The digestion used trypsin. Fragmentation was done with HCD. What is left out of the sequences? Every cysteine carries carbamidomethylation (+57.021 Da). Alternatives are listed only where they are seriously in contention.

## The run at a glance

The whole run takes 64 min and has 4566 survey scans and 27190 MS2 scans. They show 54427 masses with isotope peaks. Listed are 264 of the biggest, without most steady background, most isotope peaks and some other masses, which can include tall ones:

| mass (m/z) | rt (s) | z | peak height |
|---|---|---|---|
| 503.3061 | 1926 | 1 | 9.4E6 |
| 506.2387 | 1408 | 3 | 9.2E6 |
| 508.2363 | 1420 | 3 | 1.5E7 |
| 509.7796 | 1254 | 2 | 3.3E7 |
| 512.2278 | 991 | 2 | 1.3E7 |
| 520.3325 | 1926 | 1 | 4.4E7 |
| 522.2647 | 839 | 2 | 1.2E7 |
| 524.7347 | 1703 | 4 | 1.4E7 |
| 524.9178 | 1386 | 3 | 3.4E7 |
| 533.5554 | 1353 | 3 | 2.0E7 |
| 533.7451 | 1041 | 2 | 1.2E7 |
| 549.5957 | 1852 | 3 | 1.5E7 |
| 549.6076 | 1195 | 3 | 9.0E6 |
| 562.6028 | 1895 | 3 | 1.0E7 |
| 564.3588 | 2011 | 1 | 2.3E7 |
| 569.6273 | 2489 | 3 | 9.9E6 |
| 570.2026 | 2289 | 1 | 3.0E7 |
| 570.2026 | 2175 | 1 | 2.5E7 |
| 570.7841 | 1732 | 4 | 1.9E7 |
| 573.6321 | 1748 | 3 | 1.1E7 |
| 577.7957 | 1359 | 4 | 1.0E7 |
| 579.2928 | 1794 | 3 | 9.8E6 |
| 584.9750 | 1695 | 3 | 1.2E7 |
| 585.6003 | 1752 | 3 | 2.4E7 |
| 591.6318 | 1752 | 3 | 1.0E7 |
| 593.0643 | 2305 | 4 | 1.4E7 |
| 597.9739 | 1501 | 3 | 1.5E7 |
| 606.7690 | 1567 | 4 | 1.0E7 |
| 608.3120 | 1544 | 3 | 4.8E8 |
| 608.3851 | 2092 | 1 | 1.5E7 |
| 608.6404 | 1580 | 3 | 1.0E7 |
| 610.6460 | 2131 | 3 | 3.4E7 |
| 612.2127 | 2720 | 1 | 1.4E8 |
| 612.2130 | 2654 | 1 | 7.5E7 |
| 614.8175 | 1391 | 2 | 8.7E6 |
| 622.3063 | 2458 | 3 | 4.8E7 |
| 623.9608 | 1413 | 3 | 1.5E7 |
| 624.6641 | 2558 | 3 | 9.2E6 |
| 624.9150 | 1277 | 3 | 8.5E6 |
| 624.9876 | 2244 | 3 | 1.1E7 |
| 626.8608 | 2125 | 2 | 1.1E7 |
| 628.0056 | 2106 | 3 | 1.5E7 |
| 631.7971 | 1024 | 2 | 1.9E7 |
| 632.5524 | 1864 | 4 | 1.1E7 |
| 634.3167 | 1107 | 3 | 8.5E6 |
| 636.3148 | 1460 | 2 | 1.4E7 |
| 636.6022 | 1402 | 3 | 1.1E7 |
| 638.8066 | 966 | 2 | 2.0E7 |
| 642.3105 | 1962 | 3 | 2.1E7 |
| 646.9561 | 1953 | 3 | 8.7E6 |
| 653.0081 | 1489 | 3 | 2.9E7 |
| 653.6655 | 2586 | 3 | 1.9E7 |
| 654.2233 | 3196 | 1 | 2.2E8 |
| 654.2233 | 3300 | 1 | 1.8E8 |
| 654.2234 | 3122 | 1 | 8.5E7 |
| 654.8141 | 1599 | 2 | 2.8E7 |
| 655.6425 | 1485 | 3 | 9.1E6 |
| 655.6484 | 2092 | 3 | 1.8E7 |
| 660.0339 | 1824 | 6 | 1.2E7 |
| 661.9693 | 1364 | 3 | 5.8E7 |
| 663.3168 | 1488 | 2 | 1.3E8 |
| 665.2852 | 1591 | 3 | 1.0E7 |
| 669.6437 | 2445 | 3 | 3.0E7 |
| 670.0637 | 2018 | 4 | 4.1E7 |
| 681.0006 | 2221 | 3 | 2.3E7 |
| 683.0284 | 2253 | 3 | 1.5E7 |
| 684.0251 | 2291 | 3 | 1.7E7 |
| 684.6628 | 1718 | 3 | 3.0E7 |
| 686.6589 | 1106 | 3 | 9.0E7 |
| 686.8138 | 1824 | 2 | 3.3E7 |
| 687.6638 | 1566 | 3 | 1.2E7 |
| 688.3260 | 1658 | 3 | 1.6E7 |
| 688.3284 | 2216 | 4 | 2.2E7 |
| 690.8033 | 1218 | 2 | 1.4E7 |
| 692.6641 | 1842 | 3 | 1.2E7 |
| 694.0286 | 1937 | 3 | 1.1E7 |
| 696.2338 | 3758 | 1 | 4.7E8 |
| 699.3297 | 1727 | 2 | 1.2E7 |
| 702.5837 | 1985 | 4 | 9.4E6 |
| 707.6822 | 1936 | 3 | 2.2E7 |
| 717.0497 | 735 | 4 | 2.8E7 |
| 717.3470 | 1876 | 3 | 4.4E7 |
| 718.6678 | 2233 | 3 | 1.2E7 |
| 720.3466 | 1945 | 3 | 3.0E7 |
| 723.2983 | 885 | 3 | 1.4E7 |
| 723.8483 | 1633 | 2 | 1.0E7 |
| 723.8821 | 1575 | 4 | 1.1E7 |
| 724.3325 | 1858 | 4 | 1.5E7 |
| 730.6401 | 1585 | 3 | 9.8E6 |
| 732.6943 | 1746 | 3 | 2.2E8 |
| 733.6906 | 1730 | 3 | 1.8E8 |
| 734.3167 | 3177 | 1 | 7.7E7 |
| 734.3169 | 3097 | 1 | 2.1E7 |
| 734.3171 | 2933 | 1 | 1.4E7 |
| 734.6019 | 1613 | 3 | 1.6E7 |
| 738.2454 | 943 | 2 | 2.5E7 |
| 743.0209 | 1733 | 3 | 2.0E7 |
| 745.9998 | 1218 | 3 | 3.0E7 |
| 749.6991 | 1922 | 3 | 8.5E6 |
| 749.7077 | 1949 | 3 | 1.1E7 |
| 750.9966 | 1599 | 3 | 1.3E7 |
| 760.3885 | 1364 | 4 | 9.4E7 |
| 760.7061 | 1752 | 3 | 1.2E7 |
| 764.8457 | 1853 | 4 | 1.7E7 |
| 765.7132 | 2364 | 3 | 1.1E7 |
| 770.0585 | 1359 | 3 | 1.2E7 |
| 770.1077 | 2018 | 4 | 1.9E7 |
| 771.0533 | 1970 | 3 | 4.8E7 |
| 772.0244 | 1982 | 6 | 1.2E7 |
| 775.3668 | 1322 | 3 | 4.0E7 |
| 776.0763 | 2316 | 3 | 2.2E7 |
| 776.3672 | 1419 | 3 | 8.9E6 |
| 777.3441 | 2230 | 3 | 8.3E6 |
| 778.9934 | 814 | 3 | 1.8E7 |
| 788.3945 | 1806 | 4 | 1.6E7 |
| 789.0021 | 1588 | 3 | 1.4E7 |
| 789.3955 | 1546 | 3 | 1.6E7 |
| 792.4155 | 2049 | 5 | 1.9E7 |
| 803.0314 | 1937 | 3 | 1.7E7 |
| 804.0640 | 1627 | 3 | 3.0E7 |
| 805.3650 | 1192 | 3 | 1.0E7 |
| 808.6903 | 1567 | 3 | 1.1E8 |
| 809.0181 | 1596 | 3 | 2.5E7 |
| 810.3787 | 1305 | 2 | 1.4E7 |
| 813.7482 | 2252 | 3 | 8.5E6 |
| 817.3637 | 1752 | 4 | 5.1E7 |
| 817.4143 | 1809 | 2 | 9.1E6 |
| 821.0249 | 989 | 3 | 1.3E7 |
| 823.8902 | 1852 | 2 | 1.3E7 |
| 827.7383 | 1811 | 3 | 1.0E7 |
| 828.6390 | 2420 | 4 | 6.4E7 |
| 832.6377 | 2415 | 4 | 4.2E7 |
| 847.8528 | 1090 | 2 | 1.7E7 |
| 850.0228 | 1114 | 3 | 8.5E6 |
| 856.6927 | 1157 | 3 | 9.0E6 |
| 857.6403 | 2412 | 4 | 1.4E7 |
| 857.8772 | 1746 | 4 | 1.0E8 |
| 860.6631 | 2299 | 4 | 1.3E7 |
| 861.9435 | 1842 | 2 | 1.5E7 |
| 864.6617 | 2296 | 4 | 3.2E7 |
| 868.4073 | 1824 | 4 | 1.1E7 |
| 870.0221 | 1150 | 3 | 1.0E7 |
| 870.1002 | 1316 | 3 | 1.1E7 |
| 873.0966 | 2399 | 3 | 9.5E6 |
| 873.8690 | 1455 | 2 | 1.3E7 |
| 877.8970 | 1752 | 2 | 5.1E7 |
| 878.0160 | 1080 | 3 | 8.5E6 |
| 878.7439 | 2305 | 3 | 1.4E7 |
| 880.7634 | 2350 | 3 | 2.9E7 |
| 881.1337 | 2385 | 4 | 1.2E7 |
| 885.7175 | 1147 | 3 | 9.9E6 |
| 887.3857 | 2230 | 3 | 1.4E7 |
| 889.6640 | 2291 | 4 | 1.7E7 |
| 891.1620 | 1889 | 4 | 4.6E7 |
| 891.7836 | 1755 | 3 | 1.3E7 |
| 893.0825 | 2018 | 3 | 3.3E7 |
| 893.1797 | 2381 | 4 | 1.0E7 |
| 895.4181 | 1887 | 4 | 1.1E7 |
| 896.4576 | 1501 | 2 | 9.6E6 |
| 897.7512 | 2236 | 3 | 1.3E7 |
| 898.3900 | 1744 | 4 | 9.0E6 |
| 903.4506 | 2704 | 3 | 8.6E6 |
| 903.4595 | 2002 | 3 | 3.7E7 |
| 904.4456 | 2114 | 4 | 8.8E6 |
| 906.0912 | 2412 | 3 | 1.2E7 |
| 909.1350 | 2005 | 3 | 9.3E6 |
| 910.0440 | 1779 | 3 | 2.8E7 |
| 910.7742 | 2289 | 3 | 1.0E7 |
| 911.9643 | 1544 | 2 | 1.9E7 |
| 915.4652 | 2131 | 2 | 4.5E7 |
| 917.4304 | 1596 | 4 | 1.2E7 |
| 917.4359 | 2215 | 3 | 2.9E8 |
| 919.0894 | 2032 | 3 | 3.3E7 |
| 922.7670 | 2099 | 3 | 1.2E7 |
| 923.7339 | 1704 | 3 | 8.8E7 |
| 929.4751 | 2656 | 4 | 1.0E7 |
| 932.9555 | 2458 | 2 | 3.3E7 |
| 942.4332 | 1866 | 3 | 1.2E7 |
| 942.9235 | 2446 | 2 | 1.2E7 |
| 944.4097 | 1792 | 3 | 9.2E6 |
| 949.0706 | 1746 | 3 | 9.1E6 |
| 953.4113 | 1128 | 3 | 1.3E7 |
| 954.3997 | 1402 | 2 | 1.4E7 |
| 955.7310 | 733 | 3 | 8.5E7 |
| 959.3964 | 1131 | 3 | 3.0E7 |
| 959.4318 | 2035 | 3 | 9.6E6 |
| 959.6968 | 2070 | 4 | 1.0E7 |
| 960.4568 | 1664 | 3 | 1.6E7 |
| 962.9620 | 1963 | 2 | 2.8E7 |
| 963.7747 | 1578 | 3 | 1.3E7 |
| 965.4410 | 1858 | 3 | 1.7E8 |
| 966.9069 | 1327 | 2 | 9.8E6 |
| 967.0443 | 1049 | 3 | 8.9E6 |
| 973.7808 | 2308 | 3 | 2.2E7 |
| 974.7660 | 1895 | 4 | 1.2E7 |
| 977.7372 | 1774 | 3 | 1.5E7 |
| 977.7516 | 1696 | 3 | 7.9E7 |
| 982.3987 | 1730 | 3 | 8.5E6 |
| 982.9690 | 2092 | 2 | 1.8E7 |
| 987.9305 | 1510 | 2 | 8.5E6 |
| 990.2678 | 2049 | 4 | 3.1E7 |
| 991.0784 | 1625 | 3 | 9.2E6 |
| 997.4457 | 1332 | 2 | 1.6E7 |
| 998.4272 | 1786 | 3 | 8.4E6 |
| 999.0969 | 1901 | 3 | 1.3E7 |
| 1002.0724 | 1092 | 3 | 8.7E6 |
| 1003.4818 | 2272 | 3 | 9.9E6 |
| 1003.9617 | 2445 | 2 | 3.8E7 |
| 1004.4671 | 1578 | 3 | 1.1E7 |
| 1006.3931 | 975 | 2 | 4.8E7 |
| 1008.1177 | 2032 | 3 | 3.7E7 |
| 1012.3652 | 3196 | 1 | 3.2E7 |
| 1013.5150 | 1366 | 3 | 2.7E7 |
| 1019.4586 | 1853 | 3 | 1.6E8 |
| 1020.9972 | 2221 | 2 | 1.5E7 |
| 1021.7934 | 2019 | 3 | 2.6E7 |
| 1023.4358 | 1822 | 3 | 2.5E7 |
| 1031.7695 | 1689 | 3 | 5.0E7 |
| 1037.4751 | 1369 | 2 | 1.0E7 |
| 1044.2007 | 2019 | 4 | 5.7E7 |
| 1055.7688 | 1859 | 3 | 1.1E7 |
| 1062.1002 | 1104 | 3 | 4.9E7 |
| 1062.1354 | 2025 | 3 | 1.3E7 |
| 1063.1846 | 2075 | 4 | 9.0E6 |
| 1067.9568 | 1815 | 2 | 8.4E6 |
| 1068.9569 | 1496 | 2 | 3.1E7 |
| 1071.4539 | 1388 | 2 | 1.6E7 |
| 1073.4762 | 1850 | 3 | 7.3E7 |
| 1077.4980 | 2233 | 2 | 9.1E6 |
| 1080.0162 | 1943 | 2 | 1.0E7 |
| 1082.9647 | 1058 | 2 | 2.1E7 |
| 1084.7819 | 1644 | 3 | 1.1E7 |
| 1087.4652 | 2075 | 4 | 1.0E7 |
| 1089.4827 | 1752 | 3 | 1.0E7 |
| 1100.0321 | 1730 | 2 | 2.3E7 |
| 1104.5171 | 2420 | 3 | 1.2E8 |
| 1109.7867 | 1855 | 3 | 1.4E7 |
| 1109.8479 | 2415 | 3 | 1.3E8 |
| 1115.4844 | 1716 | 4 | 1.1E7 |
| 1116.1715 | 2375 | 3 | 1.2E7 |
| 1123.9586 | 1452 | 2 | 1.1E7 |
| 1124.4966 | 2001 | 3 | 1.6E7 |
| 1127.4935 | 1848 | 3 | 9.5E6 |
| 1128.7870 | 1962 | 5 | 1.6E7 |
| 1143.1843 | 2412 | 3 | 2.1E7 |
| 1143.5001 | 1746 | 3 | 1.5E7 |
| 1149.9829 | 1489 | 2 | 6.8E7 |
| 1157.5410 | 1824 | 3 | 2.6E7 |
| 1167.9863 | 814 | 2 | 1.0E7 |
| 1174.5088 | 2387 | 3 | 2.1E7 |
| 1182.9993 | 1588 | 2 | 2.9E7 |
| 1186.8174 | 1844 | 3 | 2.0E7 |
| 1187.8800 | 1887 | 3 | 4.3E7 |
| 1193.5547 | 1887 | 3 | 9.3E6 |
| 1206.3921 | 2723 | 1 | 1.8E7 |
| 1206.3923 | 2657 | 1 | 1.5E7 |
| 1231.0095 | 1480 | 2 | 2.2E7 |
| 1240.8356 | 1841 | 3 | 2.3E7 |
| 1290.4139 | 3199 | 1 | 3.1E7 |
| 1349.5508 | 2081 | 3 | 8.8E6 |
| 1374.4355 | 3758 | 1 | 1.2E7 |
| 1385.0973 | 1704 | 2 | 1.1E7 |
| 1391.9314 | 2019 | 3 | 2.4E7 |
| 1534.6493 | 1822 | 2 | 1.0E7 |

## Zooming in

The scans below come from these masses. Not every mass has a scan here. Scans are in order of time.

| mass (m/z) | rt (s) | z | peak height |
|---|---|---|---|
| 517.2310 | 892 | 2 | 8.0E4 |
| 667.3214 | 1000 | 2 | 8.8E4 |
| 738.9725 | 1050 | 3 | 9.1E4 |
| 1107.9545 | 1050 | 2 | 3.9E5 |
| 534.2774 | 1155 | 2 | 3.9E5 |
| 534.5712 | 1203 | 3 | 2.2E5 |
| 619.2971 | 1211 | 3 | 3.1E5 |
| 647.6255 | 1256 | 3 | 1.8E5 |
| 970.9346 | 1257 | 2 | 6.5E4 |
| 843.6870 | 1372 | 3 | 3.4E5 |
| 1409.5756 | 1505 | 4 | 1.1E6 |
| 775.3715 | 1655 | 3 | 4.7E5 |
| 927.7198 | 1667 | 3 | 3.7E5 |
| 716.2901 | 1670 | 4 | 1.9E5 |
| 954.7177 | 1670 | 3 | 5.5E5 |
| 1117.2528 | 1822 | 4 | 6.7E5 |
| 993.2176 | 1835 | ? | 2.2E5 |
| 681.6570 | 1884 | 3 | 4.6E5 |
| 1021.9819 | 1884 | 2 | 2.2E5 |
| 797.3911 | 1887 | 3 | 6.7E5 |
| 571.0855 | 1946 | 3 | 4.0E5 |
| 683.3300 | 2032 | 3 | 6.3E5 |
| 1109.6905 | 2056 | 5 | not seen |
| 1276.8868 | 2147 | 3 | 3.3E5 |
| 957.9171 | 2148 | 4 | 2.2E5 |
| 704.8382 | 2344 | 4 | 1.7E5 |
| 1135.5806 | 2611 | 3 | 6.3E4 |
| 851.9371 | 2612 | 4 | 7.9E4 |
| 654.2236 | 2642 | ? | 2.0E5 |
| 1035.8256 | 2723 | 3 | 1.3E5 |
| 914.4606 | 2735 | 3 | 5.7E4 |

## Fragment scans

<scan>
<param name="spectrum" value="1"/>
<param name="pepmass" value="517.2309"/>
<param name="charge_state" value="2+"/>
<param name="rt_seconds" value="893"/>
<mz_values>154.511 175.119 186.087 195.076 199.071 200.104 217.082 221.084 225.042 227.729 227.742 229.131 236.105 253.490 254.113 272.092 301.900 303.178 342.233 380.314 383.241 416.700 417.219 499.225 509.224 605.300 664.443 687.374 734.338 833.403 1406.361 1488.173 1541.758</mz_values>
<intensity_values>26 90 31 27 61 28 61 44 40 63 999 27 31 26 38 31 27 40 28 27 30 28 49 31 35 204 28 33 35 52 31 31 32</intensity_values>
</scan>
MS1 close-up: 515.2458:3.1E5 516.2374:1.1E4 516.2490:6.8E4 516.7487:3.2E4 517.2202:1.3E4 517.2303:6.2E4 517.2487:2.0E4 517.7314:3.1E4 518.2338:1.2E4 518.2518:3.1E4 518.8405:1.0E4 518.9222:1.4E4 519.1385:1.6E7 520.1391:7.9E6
Labelled peaks: 175.12: y1 +R | 303.18: y2 +Q | 417.22: y3 +N | 605.30: y5 +ST | 734.34: y6 +E | 195.08: b2-H2O
Peptide call: [-17.0265]-QTSESTNQR [secure]

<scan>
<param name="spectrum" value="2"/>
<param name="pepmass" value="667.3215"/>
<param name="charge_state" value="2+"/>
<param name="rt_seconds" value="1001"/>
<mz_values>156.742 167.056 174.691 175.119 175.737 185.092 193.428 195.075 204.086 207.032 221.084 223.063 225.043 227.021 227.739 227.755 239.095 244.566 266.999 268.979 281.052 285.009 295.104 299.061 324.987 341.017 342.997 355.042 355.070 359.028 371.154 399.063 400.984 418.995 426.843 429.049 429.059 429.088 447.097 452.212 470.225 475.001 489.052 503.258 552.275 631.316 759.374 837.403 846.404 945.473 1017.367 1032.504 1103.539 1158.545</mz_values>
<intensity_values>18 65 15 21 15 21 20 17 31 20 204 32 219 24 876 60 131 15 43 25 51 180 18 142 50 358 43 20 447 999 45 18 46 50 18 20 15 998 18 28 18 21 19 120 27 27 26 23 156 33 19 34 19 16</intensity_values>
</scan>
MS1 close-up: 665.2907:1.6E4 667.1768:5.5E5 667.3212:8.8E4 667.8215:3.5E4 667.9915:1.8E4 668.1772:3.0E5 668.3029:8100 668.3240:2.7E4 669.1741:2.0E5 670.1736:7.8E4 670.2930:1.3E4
Labelled peaks: 175.12: y1 +R | 503.26: y5 | 631.32: y6 +Q | 759.37: y7 +Q | 846.40: y8 +S | 945.47: y9 +V | 1032.50: y10 +S | 1103.54: y11 +A | 552.28: y11(2+) | 371.15: b4-H2O | 470.23: b5-H2O
Peptide call: ETASVSQQPGSSR [probable]

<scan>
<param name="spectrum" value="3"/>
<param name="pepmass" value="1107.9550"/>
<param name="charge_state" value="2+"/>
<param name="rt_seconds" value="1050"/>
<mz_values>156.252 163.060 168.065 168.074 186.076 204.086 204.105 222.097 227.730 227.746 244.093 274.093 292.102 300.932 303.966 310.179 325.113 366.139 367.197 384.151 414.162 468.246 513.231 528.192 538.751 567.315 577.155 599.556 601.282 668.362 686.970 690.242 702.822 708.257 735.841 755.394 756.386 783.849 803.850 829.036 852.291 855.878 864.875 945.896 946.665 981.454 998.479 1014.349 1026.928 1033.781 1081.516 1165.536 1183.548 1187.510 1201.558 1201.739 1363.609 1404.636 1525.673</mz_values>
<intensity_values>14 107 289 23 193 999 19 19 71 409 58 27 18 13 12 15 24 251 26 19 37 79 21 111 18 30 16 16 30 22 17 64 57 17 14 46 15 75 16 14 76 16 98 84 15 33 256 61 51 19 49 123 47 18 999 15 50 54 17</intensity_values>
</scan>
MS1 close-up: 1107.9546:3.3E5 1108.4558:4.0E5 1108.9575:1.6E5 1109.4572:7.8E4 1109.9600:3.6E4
Labelled peaks: 310.18: y2 +YK | 367.20: y3 +G | 468.25: y4 +T | 567.32: y5 +V | 668.36: y6 +T | 755.39: y7 +S | 244.09: b2 +NE | 414.16: b4-H2O | 513.23: b5-H2O | 168.07: HexNAc-2H2O oxonium | 186.08: HexNAc-H2O oxonium | 204.09: HexNAc oxonium | 366.14: HexHexNAc oxonium | 528.19: Hex2HexNAc oxonium | 601.28: Y1(2+) | 702.82: Y2(2+) | 783.85: Y3(2+) | 864.88: Y4(2+) | 945.90: Y5(2+) | 998.48: Y0 | 1201.56: Y1 | 1404.64: Y2
Peptide call: NESTVTGYK carrying about 1216 Da of N-glycan of unsettled composition [probable]

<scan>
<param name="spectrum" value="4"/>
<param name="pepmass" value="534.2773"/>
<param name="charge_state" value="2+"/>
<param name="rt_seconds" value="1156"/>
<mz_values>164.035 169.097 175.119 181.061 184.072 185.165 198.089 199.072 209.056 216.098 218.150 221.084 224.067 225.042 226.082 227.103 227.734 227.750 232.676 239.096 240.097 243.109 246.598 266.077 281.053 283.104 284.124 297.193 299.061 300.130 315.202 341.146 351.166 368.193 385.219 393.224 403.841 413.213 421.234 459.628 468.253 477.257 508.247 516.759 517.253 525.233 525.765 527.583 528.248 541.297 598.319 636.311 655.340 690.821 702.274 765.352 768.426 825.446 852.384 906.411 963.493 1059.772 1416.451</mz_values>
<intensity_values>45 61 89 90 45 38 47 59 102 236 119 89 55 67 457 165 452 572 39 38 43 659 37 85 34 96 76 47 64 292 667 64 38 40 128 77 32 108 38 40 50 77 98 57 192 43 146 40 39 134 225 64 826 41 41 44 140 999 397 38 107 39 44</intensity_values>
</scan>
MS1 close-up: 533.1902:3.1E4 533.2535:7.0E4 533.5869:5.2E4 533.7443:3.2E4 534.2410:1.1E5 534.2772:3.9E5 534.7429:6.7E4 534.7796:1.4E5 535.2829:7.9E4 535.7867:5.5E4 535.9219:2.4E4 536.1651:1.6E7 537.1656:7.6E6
Labelled peaks: 218.15: y2 +AK | 315.20: y3 +P | 541.30: y5 +PE | 598.32: y6 +G | 655.34: y7 +G | 768.43: y8 +L | 825.45: y9 +G | 477.26: y10(2+) +Q | 243.11: b2 +NQ | 300.13: b3 +G | 413.21: b4 +L | 297.19: y3-H2O | 468.25: y10-H2O(2+) | 226.08: b2-NH3 | 283.10: b3-NH3 | 385.22: a4 | 525.77: precursor-NH3(2+) | 169.10: internal PA | 227.10: internal PE | 284.12: internal GPE | 341.15: internal GGPE
Peptide call: NQGLGGPEPAK [secure]

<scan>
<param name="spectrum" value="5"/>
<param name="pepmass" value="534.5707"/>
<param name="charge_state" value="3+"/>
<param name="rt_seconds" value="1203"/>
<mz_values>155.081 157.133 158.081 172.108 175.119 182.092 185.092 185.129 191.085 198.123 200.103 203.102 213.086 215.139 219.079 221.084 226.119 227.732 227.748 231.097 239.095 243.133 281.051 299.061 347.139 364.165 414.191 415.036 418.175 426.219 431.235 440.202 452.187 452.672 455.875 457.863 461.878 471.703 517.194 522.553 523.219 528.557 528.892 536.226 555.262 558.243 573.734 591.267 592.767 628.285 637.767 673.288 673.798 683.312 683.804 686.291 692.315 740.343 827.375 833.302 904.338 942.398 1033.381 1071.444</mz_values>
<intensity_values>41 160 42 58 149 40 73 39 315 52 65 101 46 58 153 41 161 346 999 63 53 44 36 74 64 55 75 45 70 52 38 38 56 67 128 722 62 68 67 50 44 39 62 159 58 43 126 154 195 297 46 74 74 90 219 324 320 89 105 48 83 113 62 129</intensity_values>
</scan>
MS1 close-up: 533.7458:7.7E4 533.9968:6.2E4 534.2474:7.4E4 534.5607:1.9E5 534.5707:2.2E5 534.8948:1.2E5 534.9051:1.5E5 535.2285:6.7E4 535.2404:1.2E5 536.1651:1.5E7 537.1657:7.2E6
Labelled peaks: 175.12: y1 +R | 426.22: y3 +NH | 555.26: y4 +E | 740.34: y6 +GQ | 827.38: y7 +S | 414.19: y7(2+) | 942.40: y8 +D | 471.70: y8(2+) | 1071.44: y9 +E | 536.23: y9(2+) | 592.77: y10(2+) +I | 628.29: y11(2+) +A | 692.32: y12(2+) +Q | 461.88: y12(3+) | 219.08: b2 +SM | 347.14: b3 +Q | 418.18: b4 +A | 683.80: y12-NH3(2+) | 191.09: a2 | 528.89: precursor-NH3(3+)
Peptide call: SMQAIEDSGQENHR [secure]

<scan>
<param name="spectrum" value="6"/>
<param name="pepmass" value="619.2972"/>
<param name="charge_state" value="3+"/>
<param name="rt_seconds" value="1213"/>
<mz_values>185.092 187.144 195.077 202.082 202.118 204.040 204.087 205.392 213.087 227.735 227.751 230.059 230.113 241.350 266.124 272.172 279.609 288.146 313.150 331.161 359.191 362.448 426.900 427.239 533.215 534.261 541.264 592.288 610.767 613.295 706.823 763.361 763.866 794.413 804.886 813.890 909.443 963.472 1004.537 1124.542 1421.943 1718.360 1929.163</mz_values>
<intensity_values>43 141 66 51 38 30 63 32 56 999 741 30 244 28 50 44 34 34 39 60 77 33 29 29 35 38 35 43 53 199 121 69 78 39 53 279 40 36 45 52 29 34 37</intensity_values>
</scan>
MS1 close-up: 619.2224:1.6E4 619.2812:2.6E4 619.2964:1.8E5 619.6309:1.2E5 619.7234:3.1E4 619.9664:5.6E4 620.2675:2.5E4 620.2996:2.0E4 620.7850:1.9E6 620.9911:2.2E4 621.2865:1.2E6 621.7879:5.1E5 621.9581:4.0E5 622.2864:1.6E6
Labelled peaks: 359.19: y3 +PDK | 794.41: y7 | 909.44: y8 +N[+0.9840] | 534.26: y10(2+) +SA | 1124.54: y11 +G | 706.82: y14(2+) +SNS | 763.36: y15(2+) +I | 813.89: y16(2+) +T | 230.11: b2 +TQ | 331.16: b3 +T | 804.89: y16-H2O(2+) | 213.09: b2-NH3 | 313.15: b3-H2O | 202.12: a2 | 613.30: precursor-H2O(3+) | 763.87: y15(2+) isotope
Peptide call: TQTISNSGSAN[+0.9840]GIHQPDK [probable]

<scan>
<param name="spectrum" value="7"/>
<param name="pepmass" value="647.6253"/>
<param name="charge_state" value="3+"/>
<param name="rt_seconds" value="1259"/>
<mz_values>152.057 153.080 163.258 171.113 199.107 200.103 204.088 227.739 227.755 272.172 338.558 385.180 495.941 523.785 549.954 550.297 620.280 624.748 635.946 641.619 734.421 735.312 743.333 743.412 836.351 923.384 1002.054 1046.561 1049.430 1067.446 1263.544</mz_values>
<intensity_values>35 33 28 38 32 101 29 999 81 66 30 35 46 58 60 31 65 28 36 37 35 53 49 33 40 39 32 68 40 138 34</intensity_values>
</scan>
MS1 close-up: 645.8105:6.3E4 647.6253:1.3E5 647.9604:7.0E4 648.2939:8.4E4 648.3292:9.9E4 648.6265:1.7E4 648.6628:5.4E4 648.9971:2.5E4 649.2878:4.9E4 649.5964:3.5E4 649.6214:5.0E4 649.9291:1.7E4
Labelled peaks: 272.17: y2 +PR | 620.28: y5 +CST | 735.31: y6 +D | 836.35: y7 +T | 923.38: y8 +S | 1067.45: y10 +GS | 200.10: b2 +AQ | 1049.43: y10-H2O | 1263.54: y12-H2O | 743.33: b8-H2O | 641.62: precursor-H2O(3+)
Peptide call: AQSASSQTLGSSTDCSTPR [probable]

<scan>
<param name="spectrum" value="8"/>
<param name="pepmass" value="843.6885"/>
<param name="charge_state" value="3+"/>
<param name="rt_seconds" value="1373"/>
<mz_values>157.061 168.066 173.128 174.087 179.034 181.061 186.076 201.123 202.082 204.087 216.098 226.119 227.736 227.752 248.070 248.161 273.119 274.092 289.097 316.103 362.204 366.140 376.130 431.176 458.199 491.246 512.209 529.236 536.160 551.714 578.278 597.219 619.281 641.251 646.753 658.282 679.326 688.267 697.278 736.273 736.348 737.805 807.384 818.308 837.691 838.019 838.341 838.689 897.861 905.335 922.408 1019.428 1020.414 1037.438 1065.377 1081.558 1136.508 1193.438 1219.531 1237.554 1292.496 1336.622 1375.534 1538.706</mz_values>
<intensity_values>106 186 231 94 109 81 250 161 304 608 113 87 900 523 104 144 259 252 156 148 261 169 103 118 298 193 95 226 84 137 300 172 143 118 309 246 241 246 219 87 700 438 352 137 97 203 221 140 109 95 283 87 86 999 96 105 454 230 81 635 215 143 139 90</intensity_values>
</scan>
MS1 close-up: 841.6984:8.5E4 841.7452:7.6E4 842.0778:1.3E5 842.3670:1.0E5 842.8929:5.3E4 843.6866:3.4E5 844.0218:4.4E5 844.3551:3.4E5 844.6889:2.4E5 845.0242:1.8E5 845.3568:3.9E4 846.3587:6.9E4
Labelled peaks: 248.16: y2 +TK | 362.20: y3 +N | 491.25: y4 +E | 578.28: y5 +S | 679.33: y6 +T | 736.35: y7 +G | 807.38: y8 +A | 922.41: y9 +D | 1037.44: y10 +D | 1136.51: y11 +V | 1237.55: y12 +T | 619.28: y12(2+) | 1336.62: y13 +V | 202.08: b2 +NS | 273.12: b3 +A | 458.20: b5 +GQ | 529.24: b6 +A | 658.28: b7 +E | 818.31: b8 +C | 905.34: b9 +S | 1065.38: b10 +C | 1193.44: b11 +Q | 1292.50: b12 +V | 1019.43: y10-H2O | 1020.41: y10-NH3 | 512.21: b6-NH3 | 641.25: b7-NH3 | 1375.53: b13-H2O | 174.09: a2 | 837.69: precursor-H2O(3+) | 838.02: precursor-NH3(3+) | 173.13: internal VT-CO | 201.12: internal VT | 216.10: internal NT | 248.07: internal CS | 289.10: internal CQ | 376.13: internal SCQ | 431.18: internal TVDD | 536.16: internal CSCQ
Peptide call: NSAGQAECSCQVTVDDAGTSENTK [secure]

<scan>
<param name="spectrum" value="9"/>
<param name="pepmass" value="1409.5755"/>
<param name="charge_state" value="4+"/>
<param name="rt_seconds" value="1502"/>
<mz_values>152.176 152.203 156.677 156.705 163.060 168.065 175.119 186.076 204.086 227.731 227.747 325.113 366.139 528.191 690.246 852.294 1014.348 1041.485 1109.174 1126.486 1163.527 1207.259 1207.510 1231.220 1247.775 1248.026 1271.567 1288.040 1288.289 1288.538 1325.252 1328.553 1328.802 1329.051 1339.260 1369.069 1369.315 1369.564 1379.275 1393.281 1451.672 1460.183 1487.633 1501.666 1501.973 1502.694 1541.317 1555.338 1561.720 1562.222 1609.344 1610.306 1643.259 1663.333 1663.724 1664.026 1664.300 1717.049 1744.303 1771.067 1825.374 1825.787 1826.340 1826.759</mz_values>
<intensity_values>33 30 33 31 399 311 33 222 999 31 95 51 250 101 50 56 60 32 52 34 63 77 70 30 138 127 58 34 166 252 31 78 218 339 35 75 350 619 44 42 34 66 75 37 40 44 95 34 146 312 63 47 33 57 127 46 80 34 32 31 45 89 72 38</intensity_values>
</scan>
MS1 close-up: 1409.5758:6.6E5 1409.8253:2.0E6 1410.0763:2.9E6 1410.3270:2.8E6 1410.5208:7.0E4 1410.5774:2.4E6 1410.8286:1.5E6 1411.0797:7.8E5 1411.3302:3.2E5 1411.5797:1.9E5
Labelled peaks: no assignments
Peptide call: unknown

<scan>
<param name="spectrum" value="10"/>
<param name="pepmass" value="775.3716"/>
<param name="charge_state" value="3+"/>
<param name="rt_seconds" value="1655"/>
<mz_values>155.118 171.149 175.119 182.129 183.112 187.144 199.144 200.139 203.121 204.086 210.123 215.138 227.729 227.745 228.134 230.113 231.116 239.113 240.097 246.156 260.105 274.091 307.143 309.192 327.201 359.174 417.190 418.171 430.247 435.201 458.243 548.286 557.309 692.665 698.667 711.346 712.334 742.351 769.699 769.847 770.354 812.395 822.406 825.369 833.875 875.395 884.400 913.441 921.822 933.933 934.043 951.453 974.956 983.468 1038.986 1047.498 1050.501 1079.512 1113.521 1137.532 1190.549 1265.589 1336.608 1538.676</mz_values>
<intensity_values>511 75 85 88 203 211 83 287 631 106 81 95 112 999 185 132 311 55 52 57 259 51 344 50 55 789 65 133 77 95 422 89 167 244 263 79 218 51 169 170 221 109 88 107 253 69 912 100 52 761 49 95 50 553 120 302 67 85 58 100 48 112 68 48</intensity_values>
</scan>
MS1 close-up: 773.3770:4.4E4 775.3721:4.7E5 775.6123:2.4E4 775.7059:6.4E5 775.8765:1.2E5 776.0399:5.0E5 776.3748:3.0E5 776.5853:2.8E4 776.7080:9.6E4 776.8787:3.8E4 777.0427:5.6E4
Labelled peaks: 307.14: y2 +CK | 435.20: y3 +Q | 548.29: y4 +L | 711.35: y5 +Y | 812.40: y6 +T | 913.44: y7 +T | 1050.50: y8 +H | 1137.53: y9 +S | 1265.59: y11 +GA | 712.33: y13(2+) +GT | 1538.68: y14 +D | 769.85: y14(2+) | 833.88: y15(2+) +Q | 884.40: y16(2+) +T | 933.93: y17(2+) +V | 983.47: y18(2+) +V | 1047.50: y19(2+) +Q | 698.67: y19(3+) | 742.35: y20(3+) +M | 231.12: b2 +VM | 359.17: b3 +Q | 458.24: b4 +V | 557.31: b5 +V | 417.19: y3-H2O | 418.17: y3-NH3 | 1190.55: y10-H2O | 825.37: y15-NH3(2+) | 875.40: y16-H2O(2+) | 974.96: y18-NH3(2+) | 1038.99: y19-NH3(2+) | 203.12: a2 | 430.25: a4 | 769.70: precursor-NH3(3+) | 171.15: internal VV-CO | 199.14: internal VV | 200.14: internal QV-CO | 228.13: internal QV | 230.11: internal TQ | 239.11: internal HT | 260.11: internal MQ | 327.20: internal QVV | 770.35: y14(2+) isotope
Peptide call: VMQVVTQDGTGASHTTYLQCK [secure]

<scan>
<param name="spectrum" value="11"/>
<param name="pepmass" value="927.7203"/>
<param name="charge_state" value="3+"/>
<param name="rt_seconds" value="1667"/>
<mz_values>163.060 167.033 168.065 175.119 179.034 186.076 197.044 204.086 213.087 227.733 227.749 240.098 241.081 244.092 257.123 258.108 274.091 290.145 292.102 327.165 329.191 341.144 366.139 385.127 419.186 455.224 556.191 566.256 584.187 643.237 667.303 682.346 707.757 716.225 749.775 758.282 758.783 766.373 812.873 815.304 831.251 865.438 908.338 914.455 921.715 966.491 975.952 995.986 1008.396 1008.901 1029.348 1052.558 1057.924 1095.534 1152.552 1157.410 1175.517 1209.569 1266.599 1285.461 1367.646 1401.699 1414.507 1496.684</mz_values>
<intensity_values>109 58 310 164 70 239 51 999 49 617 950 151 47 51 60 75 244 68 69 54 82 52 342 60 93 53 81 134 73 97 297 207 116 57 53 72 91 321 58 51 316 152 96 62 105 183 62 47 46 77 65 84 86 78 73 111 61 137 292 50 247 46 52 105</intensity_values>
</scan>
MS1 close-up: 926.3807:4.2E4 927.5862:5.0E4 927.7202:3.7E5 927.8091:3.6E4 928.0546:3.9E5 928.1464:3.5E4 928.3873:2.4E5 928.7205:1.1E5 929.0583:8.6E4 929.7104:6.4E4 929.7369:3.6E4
Labelled peaks: 175.12: y1 +R | 290.15: y2 +D | 419.19: y3 +E | 566.26: y4 +F | 667.30: y5 +T | 766.37: y6 +V | 865.44: y7 +V | 966.49: y8 +T | 1095.53: y9 +E | 1152.55: y10 +G | 1209.57: y11 +G | 1266.60: y12 +G | 1367.65: y13 +T | 1496.68: y14 +E | 812.87: y15(2+) +Q | 975.95: y18(2+) +PTQ | 385.13: b3 +SCH | 556.19: b5 +GN | 716.23: b6 +C | 831.25: b7 +D | 1029.35: b9 +PT | 1157.41: b10 +Q | 1285.46: b11 +Q | 643.24: b11(2+) | 1414.51: b12 +E | 707.76: b12(2+) | 758.28: b13(2+) +T | 815.30: b15(2+) +GG | 908.34: b17(2+) +GE | 1008.40: b19(2+) +TV | 1057.92: b20(2+) +V | 749.78: b13-NH3(2+) | 921.72: precursor-H2O(3+) | 213.09: internal DP | 240.10: internal QE-H2O | 244.09: internal GGE | 257.12: internal QQ | 258.11: internal QE | 327.17: internal PTQ | 455.22: internal PTQQ | 758.78: b13(2+) isotope | 1008.90: b19(2+) isotope
Peptide call: SCHGNCDPTQQETGGGETVVTFEDR [secure]

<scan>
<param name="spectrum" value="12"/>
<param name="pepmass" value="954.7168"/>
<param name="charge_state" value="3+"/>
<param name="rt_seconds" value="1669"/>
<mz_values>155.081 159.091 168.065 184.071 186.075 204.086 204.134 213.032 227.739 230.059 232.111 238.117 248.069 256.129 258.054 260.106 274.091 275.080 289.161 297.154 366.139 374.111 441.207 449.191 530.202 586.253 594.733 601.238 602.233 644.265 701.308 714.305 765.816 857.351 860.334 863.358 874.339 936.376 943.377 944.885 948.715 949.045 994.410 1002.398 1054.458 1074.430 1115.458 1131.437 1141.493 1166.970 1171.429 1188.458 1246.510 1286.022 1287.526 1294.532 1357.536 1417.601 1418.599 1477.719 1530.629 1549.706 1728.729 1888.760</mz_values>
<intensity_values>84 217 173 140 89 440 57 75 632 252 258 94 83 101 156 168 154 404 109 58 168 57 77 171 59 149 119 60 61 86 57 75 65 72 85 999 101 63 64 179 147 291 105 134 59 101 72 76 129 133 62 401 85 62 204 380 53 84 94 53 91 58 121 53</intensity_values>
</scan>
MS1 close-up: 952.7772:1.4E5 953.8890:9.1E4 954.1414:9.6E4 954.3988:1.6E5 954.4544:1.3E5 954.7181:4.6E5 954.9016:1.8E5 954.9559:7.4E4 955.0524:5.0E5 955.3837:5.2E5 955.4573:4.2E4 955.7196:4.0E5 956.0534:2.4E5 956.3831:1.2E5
Labelled peaks: 289.16: y3 +GGR | 449.19: y4 +C | 586.25: y5 +H | 714.31: y6 +Q | 874.34: y7 +C | 1002.40: y8 +Q | 1131.44: y9 +E | 1188.46: y10 +G | 594.73: y10(2+) | 1287.53: y11 +V | 644.27: y11(2+) | 1530.63: y13 +GW | 765.82: y13(2+) | 1728.73: y15 +PT | 1888.76: y16 +C | 944.89: y16(2+) | 994.41: y17(2+) +V | 1074.43: y18(2+) +C | 1166.97: y20(2+) +GQ | 1294.53: y23(2+) +PGT | 863.36: y23(3+) | 275.08: b2 +CN | 530.20: b5 +PGT | 1171.43: y10-NH3 | 936.38: y16-NH3(2+) | 1286.02: y23-NH3(2+) | 258.05: b2-NH3 | 948.72: precursor-H2O(3+) | 949.05: precursor-NH3(3+) | 155.08: internal PG | 232.11: internal CV-CO | 238.12: internal PGT-H2O | 256.13: internal PGT | 260.11: internal CV | 441.21: internal PGTGQ | 601.24: internal PGTGQC | 159.09: immonium W
Peptide call: CNPGTGQCVCPTGWVGEQCQHCGGR [secure]

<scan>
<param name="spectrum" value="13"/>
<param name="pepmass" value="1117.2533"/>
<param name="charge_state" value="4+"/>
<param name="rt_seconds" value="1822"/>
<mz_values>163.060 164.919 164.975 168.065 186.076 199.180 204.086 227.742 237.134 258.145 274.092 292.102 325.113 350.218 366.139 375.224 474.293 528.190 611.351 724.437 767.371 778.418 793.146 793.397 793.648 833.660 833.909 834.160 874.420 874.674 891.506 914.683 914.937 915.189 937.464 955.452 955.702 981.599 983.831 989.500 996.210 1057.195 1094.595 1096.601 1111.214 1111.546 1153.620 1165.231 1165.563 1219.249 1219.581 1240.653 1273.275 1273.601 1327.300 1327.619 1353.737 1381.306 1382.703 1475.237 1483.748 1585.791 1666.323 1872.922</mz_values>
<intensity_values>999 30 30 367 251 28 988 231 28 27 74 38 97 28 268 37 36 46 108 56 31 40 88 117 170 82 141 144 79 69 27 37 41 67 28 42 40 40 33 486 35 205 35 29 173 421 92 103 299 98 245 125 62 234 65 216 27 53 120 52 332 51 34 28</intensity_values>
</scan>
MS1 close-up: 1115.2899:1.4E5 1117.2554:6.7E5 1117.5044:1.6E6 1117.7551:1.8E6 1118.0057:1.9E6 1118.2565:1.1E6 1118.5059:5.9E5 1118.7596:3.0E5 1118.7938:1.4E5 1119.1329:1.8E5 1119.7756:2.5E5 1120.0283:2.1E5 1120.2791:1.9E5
Labelled peaks: 375.22: y3 +VEK | 474.29: y4 +V | 611.35: y5 +H | 724.44: y6 +I | 1096.60: y10 | 1153.62: y11 +G | 1240.65: y12 +S | 1353.74: y13 +I | 1872.92: y18 | 778.42: b7 | 891.51: b8 +I | 258.15: y2-H2O | 1219.58: b11-NH3 | 199.18: a2 | 168.07: HexNAc-2H2O oxonium | 186.08: HexNAc-H2O oxonium | 204.09: HexNAc oxonium | 366.14: HexHexNAc oxonium | 528.19: Hex2HexNAc oxonium | 793.15: Y2(4+) | 833.66: Y3(4+) | 914.68: Y5(4+) | 989.50: Y1(3+) | 1057.20: Y2(3+) | 1111.21: Y3(3+) | 1165.23: Y4(3+) | 1219.25: Y5(3+) | 1483.75: Y1(2+) | 1666.32: Y3(2+) | 237.13: internal HV | 350.22: internal VIH | 793.40: Y2(4+) isotope | 793.65: Y2(4+) 2nd isotope | 833.91: Y3(4+) isotope | 834.16: Y3(4+) 2nd isotope | 914.94: Y5(4+) isotope | 915.19: Y5(4+) 2nd isotope | 1111.55: Y3(3+) isotope | 1165.56: Y4(3+) isotope
Peptide call: LLNATHQIGCQSSISGDTGVIHVVEK, glycosylated (about 1703 Da of glycan, composition uncertain) [probable]

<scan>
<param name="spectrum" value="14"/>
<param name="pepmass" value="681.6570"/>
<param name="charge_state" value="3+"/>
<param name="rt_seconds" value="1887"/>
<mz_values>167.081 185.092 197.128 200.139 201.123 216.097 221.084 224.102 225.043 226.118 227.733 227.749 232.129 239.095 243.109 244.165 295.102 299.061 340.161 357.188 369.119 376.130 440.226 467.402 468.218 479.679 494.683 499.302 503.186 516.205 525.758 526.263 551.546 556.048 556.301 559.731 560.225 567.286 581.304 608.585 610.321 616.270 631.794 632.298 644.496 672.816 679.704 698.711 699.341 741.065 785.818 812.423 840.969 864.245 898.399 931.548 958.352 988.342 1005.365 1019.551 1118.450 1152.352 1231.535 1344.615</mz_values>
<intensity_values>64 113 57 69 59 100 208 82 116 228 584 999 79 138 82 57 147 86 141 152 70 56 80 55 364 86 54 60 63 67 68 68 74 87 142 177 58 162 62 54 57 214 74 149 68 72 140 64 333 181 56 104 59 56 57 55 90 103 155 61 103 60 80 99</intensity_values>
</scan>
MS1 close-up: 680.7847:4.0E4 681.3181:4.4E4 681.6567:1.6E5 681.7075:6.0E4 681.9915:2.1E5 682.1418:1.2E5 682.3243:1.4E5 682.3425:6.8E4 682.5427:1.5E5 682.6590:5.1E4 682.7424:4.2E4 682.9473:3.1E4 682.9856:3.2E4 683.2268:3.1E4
Labelled peaks: 232.13: y2 +VN | 699.34: y6 | 812.42: y7 +I | 216.10: b2 +NT | 516.21: b5 +NDA | 1005.37: b9 | 1118.45: b10 +I | 1231.54: b11 +I | 1344.62: b12 +I | 988.34: b9-NH3
Peptide call: NTNDANSCQIIIPQNQVN [probable]

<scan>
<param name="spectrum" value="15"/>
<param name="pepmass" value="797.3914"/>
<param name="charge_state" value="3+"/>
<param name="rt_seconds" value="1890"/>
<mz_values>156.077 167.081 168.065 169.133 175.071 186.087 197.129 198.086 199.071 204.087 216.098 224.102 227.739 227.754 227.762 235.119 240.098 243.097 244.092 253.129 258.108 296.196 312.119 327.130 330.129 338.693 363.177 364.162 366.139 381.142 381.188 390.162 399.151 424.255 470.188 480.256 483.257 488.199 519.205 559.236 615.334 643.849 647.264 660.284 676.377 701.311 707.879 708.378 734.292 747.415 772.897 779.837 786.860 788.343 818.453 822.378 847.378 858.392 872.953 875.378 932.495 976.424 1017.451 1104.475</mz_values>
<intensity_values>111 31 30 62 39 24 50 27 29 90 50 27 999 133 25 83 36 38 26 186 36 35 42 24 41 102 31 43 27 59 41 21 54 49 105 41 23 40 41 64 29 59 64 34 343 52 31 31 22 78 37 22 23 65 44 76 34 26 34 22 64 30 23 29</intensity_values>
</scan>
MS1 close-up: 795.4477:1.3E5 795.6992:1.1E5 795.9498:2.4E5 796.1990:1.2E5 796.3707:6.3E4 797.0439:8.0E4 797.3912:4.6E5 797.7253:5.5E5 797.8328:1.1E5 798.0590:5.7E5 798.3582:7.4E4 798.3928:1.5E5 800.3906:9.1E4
Labelled peaks: 156.08: y1 +H | 253.13: y2 +P | 381.19: y3 +Q | 480.26: y4 +V | 676.38: y6 +PV | 338.69: y6(2+) | 747.42: y7 +A | 818.45: y8 +A | 932.50: y9 +N | 615.33: y12(2+) +PSL | 643.85: y13(2+) +G | 707.88: y14(2+) +Q | 175.07: b2 +SS | 390.16: b4 +SQ | 519.21: b5 +E | 647.26: b6 +Q | 734.29: b7 +S | 847.38: b8 +L | 976.42: b9 +E | 1104.48: b10 +Q | 235.12: y2-H2O | 363.18: y3-H2O | 364.16: y3-NH3 | 244.09: b3-H2O | 296.20: internal PVV | 424.26: internal PVVQ | 483.26: internal PSLNA | 708.38: y14(2+) isotope
Peptide call: SSSQEQSLEQGPSLNAAPVVQPH [secure]

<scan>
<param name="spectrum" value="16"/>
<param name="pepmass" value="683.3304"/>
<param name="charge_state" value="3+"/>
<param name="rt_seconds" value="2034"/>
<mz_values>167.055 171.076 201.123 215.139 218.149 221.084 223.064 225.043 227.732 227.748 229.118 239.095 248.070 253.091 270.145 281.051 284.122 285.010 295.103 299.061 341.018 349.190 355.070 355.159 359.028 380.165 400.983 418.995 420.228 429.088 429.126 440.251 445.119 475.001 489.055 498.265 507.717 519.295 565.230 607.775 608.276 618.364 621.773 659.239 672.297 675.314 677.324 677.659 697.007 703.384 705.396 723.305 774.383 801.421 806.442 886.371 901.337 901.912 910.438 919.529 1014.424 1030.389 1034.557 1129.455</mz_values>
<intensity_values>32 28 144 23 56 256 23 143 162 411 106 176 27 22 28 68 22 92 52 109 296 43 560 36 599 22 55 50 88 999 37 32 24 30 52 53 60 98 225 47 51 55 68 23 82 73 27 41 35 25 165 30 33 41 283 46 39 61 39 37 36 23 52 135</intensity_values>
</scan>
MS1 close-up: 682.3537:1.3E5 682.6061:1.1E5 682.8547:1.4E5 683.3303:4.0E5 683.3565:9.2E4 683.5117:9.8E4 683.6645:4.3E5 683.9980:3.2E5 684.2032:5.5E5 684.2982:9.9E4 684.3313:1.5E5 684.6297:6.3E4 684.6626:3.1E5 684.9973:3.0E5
Labelled peaks: 218.15: y2 +AK | 349.19: y3 +M | 420.23: y4 +A | 519.30: y5 +V | 618.36: y6 +V | 705.40: y7 +S | 806.44: y8 +T | 919.53: y9 +I | 1034.56: y10 +D | 910.44: y16(2+) | 229.12: b2 +VE | 608.28: b5 +NQH | 723.31: b6 +D | 886.37: b7 +Y | 1014.42: b8 +Q | 507.72: b8(2+) | 1129.46: b9 +D | 565.23: b9(2+) | 621.77: b10(2+) +I | 672.30: b11(2+) +T | 201.12: a2 | 677.32: precursor-H2O(3+) | 677.66: precursor-NH3(3+) | 380.17: internal NQH
Peptide call: VENQHDYQDITSVVAMAK [secure]

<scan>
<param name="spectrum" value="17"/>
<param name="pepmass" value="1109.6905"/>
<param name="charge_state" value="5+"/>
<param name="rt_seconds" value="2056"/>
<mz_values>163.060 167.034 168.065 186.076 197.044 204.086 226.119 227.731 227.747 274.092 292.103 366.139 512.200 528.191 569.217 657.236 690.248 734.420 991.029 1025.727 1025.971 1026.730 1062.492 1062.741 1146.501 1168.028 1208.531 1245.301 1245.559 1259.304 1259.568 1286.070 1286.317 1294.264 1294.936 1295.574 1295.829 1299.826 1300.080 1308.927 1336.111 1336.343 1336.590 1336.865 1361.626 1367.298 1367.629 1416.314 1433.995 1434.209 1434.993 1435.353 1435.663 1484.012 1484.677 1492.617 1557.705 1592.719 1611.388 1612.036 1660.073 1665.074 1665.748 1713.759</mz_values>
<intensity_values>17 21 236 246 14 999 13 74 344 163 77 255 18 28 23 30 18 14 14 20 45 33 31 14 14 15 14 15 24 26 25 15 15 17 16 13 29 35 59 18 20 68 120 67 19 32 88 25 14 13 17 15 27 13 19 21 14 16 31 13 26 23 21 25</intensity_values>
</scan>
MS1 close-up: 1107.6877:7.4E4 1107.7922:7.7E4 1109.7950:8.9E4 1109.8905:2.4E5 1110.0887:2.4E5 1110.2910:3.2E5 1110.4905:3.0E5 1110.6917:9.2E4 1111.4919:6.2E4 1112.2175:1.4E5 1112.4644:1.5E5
Labelled peaks: no assignments
Peptide call: unknown

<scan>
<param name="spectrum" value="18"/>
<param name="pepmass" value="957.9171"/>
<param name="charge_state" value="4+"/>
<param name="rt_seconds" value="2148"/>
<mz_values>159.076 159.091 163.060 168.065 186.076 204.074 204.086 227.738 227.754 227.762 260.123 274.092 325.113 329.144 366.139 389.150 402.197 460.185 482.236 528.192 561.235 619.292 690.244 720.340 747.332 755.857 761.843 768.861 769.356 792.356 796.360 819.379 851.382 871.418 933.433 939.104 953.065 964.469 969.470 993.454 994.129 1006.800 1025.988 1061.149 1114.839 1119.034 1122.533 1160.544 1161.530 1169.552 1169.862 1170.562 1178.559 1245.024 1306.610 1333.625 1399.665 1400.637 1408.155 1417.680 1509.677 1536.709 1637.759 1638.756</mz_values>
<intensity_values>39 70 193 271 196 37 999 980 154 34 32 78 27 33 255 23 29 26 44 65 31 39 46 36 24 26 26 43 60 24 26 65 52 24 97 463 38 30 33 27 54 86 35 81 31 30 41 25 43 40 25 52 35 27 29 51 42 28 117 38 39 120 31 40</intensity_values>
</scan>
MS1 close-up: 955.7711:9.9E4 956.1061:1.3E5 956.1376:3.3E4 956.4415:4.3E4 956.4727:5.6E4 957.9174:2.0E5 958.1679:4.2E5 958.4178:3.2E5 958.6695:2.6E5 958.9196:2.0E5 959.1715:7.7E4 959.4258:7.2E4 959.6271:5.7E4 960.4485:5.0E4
Labelled peaks: 482.24: y4 | 619.29: y5 +H | 720.34: y6 +T | 851.38: y7 +M | 964.47: y8 +L | 1122.53: y10 +GT | 1333.63: y12 +PN | 159.08: b2 +TG | 260.12: b3 +T | 1178.56: b11 | 329.14: b4-H2O | 460.19: b5-H2O | 561.24: b6-H2O | 747.33: b8-H2O | 1160.54: b11-H2O | 1161.53: b11-NH3 | 168.07: HexNAc-2H2O oxonium | 186.08: HexNAc-H2O oxonium | 204.09: HexNAc oxonium | 366.14: HexHexNAc oxonium | 528.19: Hex2HexNAc oxonium | 871.42: Y0(3+) | 939.10: Y1(3+) | 1006.80: Y2(3+) | 1114.84: Y4(3+) | 1306.61: Y0(2+) | 1408.16: Y1(2+) | 1509.68: Y2(2+) | 402.20: internal TSVN | 159.09: immonium W
Peptide call: TGTSMTSVNWLTPN[+1216.4229]GTLMTHGSYR [probable]

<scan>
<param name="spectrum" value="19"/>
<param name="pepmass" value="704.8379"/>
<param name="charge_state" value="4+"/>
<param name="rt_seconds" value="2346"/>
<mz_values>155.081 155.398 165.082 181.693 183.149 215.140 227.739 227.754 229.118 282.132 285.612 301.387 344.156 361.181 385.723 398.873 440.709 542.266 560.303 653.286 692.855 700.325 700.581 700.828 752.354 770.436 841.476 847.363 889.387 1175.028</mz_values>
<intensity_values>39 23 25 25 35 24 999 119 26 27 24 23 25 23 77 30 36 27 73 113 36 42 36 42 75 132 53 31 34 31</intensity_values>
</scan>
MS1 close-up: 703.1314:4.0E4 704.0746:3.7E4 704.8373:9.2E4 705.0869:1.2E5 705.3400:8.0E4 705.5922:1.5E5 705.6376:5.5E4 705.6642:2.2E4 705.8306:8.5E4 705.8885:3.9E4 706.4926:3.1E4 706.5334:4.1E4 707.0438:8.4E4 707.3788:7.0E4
Labelled peaks: 560.30: y5 | 770.44: y7 +PI | 385.72: y7(2+) | 841.48: y8 +A | 229.12: b2 +VE | 700.58: precursor-NH3(4+) | 700.83: precursor-NH3(4+) isotope
Peptide call: VEGDTCSLNEFTITGSTYAPIGEVQK [uncertain]

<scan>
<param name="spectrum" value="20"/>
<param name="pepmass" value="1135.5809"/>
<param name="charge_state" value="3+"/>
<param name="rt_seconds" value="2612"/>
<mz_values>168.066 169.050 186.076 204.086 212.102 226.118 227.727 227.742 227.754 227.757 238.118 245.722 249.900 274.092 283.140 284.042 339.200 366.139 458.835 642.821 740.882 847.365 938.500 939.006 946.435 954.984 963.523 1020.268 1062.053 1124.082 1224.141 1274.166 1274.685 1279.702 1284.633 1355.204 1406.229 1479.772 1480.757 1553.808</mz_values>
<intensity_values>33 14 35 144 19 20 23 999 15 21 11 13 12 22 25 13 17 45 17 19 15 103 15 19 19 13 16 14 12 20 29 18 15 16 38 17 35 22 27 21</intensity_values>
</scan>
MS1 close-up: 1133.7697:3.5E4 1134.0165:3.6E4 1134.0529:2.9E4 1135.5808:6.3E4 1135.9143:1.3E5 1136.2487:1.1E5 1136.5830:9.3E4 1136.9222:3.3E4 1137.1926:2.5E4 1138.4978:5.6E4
Labelled peaks: 847.37: y7 | 946.44: y8 +V | 1284.63: y11 +PQL | 642.82: y11(2+) | 1480.76: y13 +PV | 740.88: y13(2+) | 938.50: y17(2+) | 1124.08: y20(2+) +NQE | 1224.14: y22(2+) +SL | 1355.20: y24(2+) +YV | 212.10: b3-H2O | 283.14: b4-H2O | 939.01: y17(2+) isotope
Peptide call: AASAFFTYVSLNQEGKPLPVPQLVPETEDEK [probable]

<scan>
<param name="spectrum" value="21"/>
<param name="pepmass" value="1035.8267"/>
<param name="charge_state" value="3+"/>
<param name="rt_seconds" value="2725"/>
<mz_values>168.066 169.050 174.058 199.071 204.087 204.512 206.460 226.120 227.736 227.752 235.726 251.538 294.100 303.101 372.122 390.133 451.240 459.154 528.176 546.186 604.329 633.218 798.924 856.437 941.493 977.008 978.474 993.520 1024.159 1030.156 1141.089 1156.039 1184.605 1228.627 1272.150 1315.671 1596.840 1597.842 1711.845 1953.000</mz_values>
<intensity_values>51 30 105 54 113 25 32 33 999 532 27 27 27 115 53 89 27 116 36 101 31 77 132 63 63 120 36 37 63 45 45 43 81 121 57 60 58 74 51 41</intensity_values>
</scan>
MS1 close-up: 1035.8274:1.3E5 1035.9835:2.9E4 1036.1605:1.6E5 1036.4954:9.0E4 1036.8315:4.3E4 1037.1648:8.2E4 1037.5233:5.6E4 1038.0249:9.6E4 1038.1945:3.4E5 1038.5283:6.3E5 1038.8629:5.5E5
Labelled peaks: 604.33: y5 | 993.52: y8 +FIE | 1596.84: y13 | 798.92: y13(2+) | 1711.85: y14 +D | 856.44: y14(2+) | 941.49: y16(2+) +AV | 1953.00: y17 +A | 977.01: y17(2+) | 1141.09: y21(2+) | 1184.61: y22(2+) +S | 174.06: b1 +[+42.0106]-M | 303.10: b2 +E | 390.13: b3 +S | 372.12: b3-H2O | 459.15: b4-H2O | 546.19: b5-H2O | 633.22: b6-H2O | 1030.16: precursor-NH3(3+) | 1597.84: y13 isotope
Peptide call: [+42.0106]-MESSSSSSGSALAAVDPQLQHFIEVETQK [probable]

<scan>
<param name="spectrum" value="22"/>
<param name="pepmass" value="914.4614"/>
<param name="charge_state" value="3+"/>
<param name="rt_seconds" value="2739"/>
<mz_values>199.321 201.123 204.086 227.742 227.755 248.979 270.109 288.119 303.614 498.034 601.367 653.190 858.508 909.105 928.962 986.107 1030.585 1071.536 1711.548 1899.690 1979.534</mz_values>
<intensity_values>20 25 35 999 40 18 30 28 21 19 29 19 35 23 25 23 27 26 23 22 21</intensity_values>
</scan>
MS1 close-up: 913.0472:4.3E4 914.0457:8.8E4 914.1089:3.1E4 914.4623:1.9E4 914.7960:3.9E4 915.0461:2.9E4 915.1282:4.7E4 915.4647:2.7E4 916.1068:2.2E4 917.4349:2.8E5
Labelled peaks: 601.37: y6 | 858.51: y9 +SGI | 1030.59: y11 +TA | 288.12: b3 +ASE | 201.12: y2-NH3 | 270.11: b3-H2O
Peptide call: ASEISIASQVSGMAESYTASGIAQIAAK [uncertain]

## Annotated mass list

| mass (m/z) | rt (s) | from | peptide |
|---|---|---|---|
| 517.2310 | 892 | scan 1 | [-17.0265]-QTSESTNQR |
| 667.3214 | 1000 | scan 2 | ETASVSQQPGSSR |
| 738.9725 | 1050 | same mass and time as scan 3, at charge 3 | NESTVTGYK carrying about 1216 Da of N-glycan of unsettled composition |
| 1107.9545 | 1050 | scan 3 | NESTVTGYK plus an N-glycan near 1216 Da; its composition is open |
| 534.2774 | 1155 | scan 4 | NQGLGGPEPAK |
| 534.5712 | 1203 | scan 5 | SMQAIEDSGQENHR |
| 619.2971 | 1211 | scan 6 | TQTISNSGSAN[+0.9840]GIHQPDK |
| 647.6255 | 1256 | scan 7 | AQSASSQTLGSSTDCSTPR |
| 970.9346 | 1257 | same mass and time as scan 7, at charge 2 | AQSASSQTLGSSTDCSTPR |
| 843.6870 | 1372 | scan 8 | NSAGQAECSCQVTVDDAGTSENTK |
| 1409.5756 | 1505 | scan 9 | not assigned |
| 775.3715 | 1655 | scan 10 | VMQVVTQDGTGASHTTYLQCK |
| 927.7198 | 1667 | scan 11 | SCHGNCDPTQQETGGGETVVTFEDR |
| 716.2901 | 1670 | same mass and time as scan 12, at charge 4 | CNPGTGQCVCPTGWVGEQCQHCGGR |
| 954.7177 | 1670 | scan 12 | CNPGTGQCVCPTGWVGEQCQHCGGR |
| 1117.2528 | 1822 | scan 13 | LLNATHQIGCQSSISGDTGVIHVVEK carrying about 1703 Da of N-glycan of unsettled composition |
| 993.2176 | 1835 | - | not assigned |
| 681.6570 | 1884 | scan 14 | NTNDANSCQIIIPQNQVN |
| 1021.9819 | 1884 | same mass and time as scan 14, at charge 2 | NTNDANSCQIIIPQNQVN |
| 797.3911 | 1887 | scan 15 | SSSQEQSLEQGPSLNAAPVVQPH |
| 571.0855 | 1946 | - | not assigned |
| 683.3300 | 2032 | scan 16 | VENQHDYQDITSVVAMAK |
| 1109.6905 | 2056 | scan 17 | not assigned |
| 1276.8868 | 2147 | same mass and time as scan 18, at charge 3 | TGTSMTSVNWLTPN[+1216.4229]GTLMTHGSYR |
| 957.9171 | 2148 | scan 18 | TGTSMTSVNWLTPN[+1216.4229]GTLMTHGSYR |
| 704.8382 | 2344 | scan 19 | VEGDTCSLNEFTITGSTYAPIGEVQK (uncertain) |
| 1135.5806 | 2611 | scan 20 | AASAFFTYVSLNQEGKPLPVPQLVPETEDEK |
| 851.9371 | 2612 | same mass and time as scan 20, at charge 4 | AASAFFTYVSLNQEGKPLPVPQLVPETEDEK |
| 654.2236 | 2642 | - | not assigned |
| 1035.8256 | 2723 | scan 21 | [+42.0106]-MESSSSSSGSALAAVDPQLQHFIEVETQK |
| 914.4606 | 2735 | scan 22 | ASEISIASQVSGMAESYTASGIAQIAAK (uncertain) |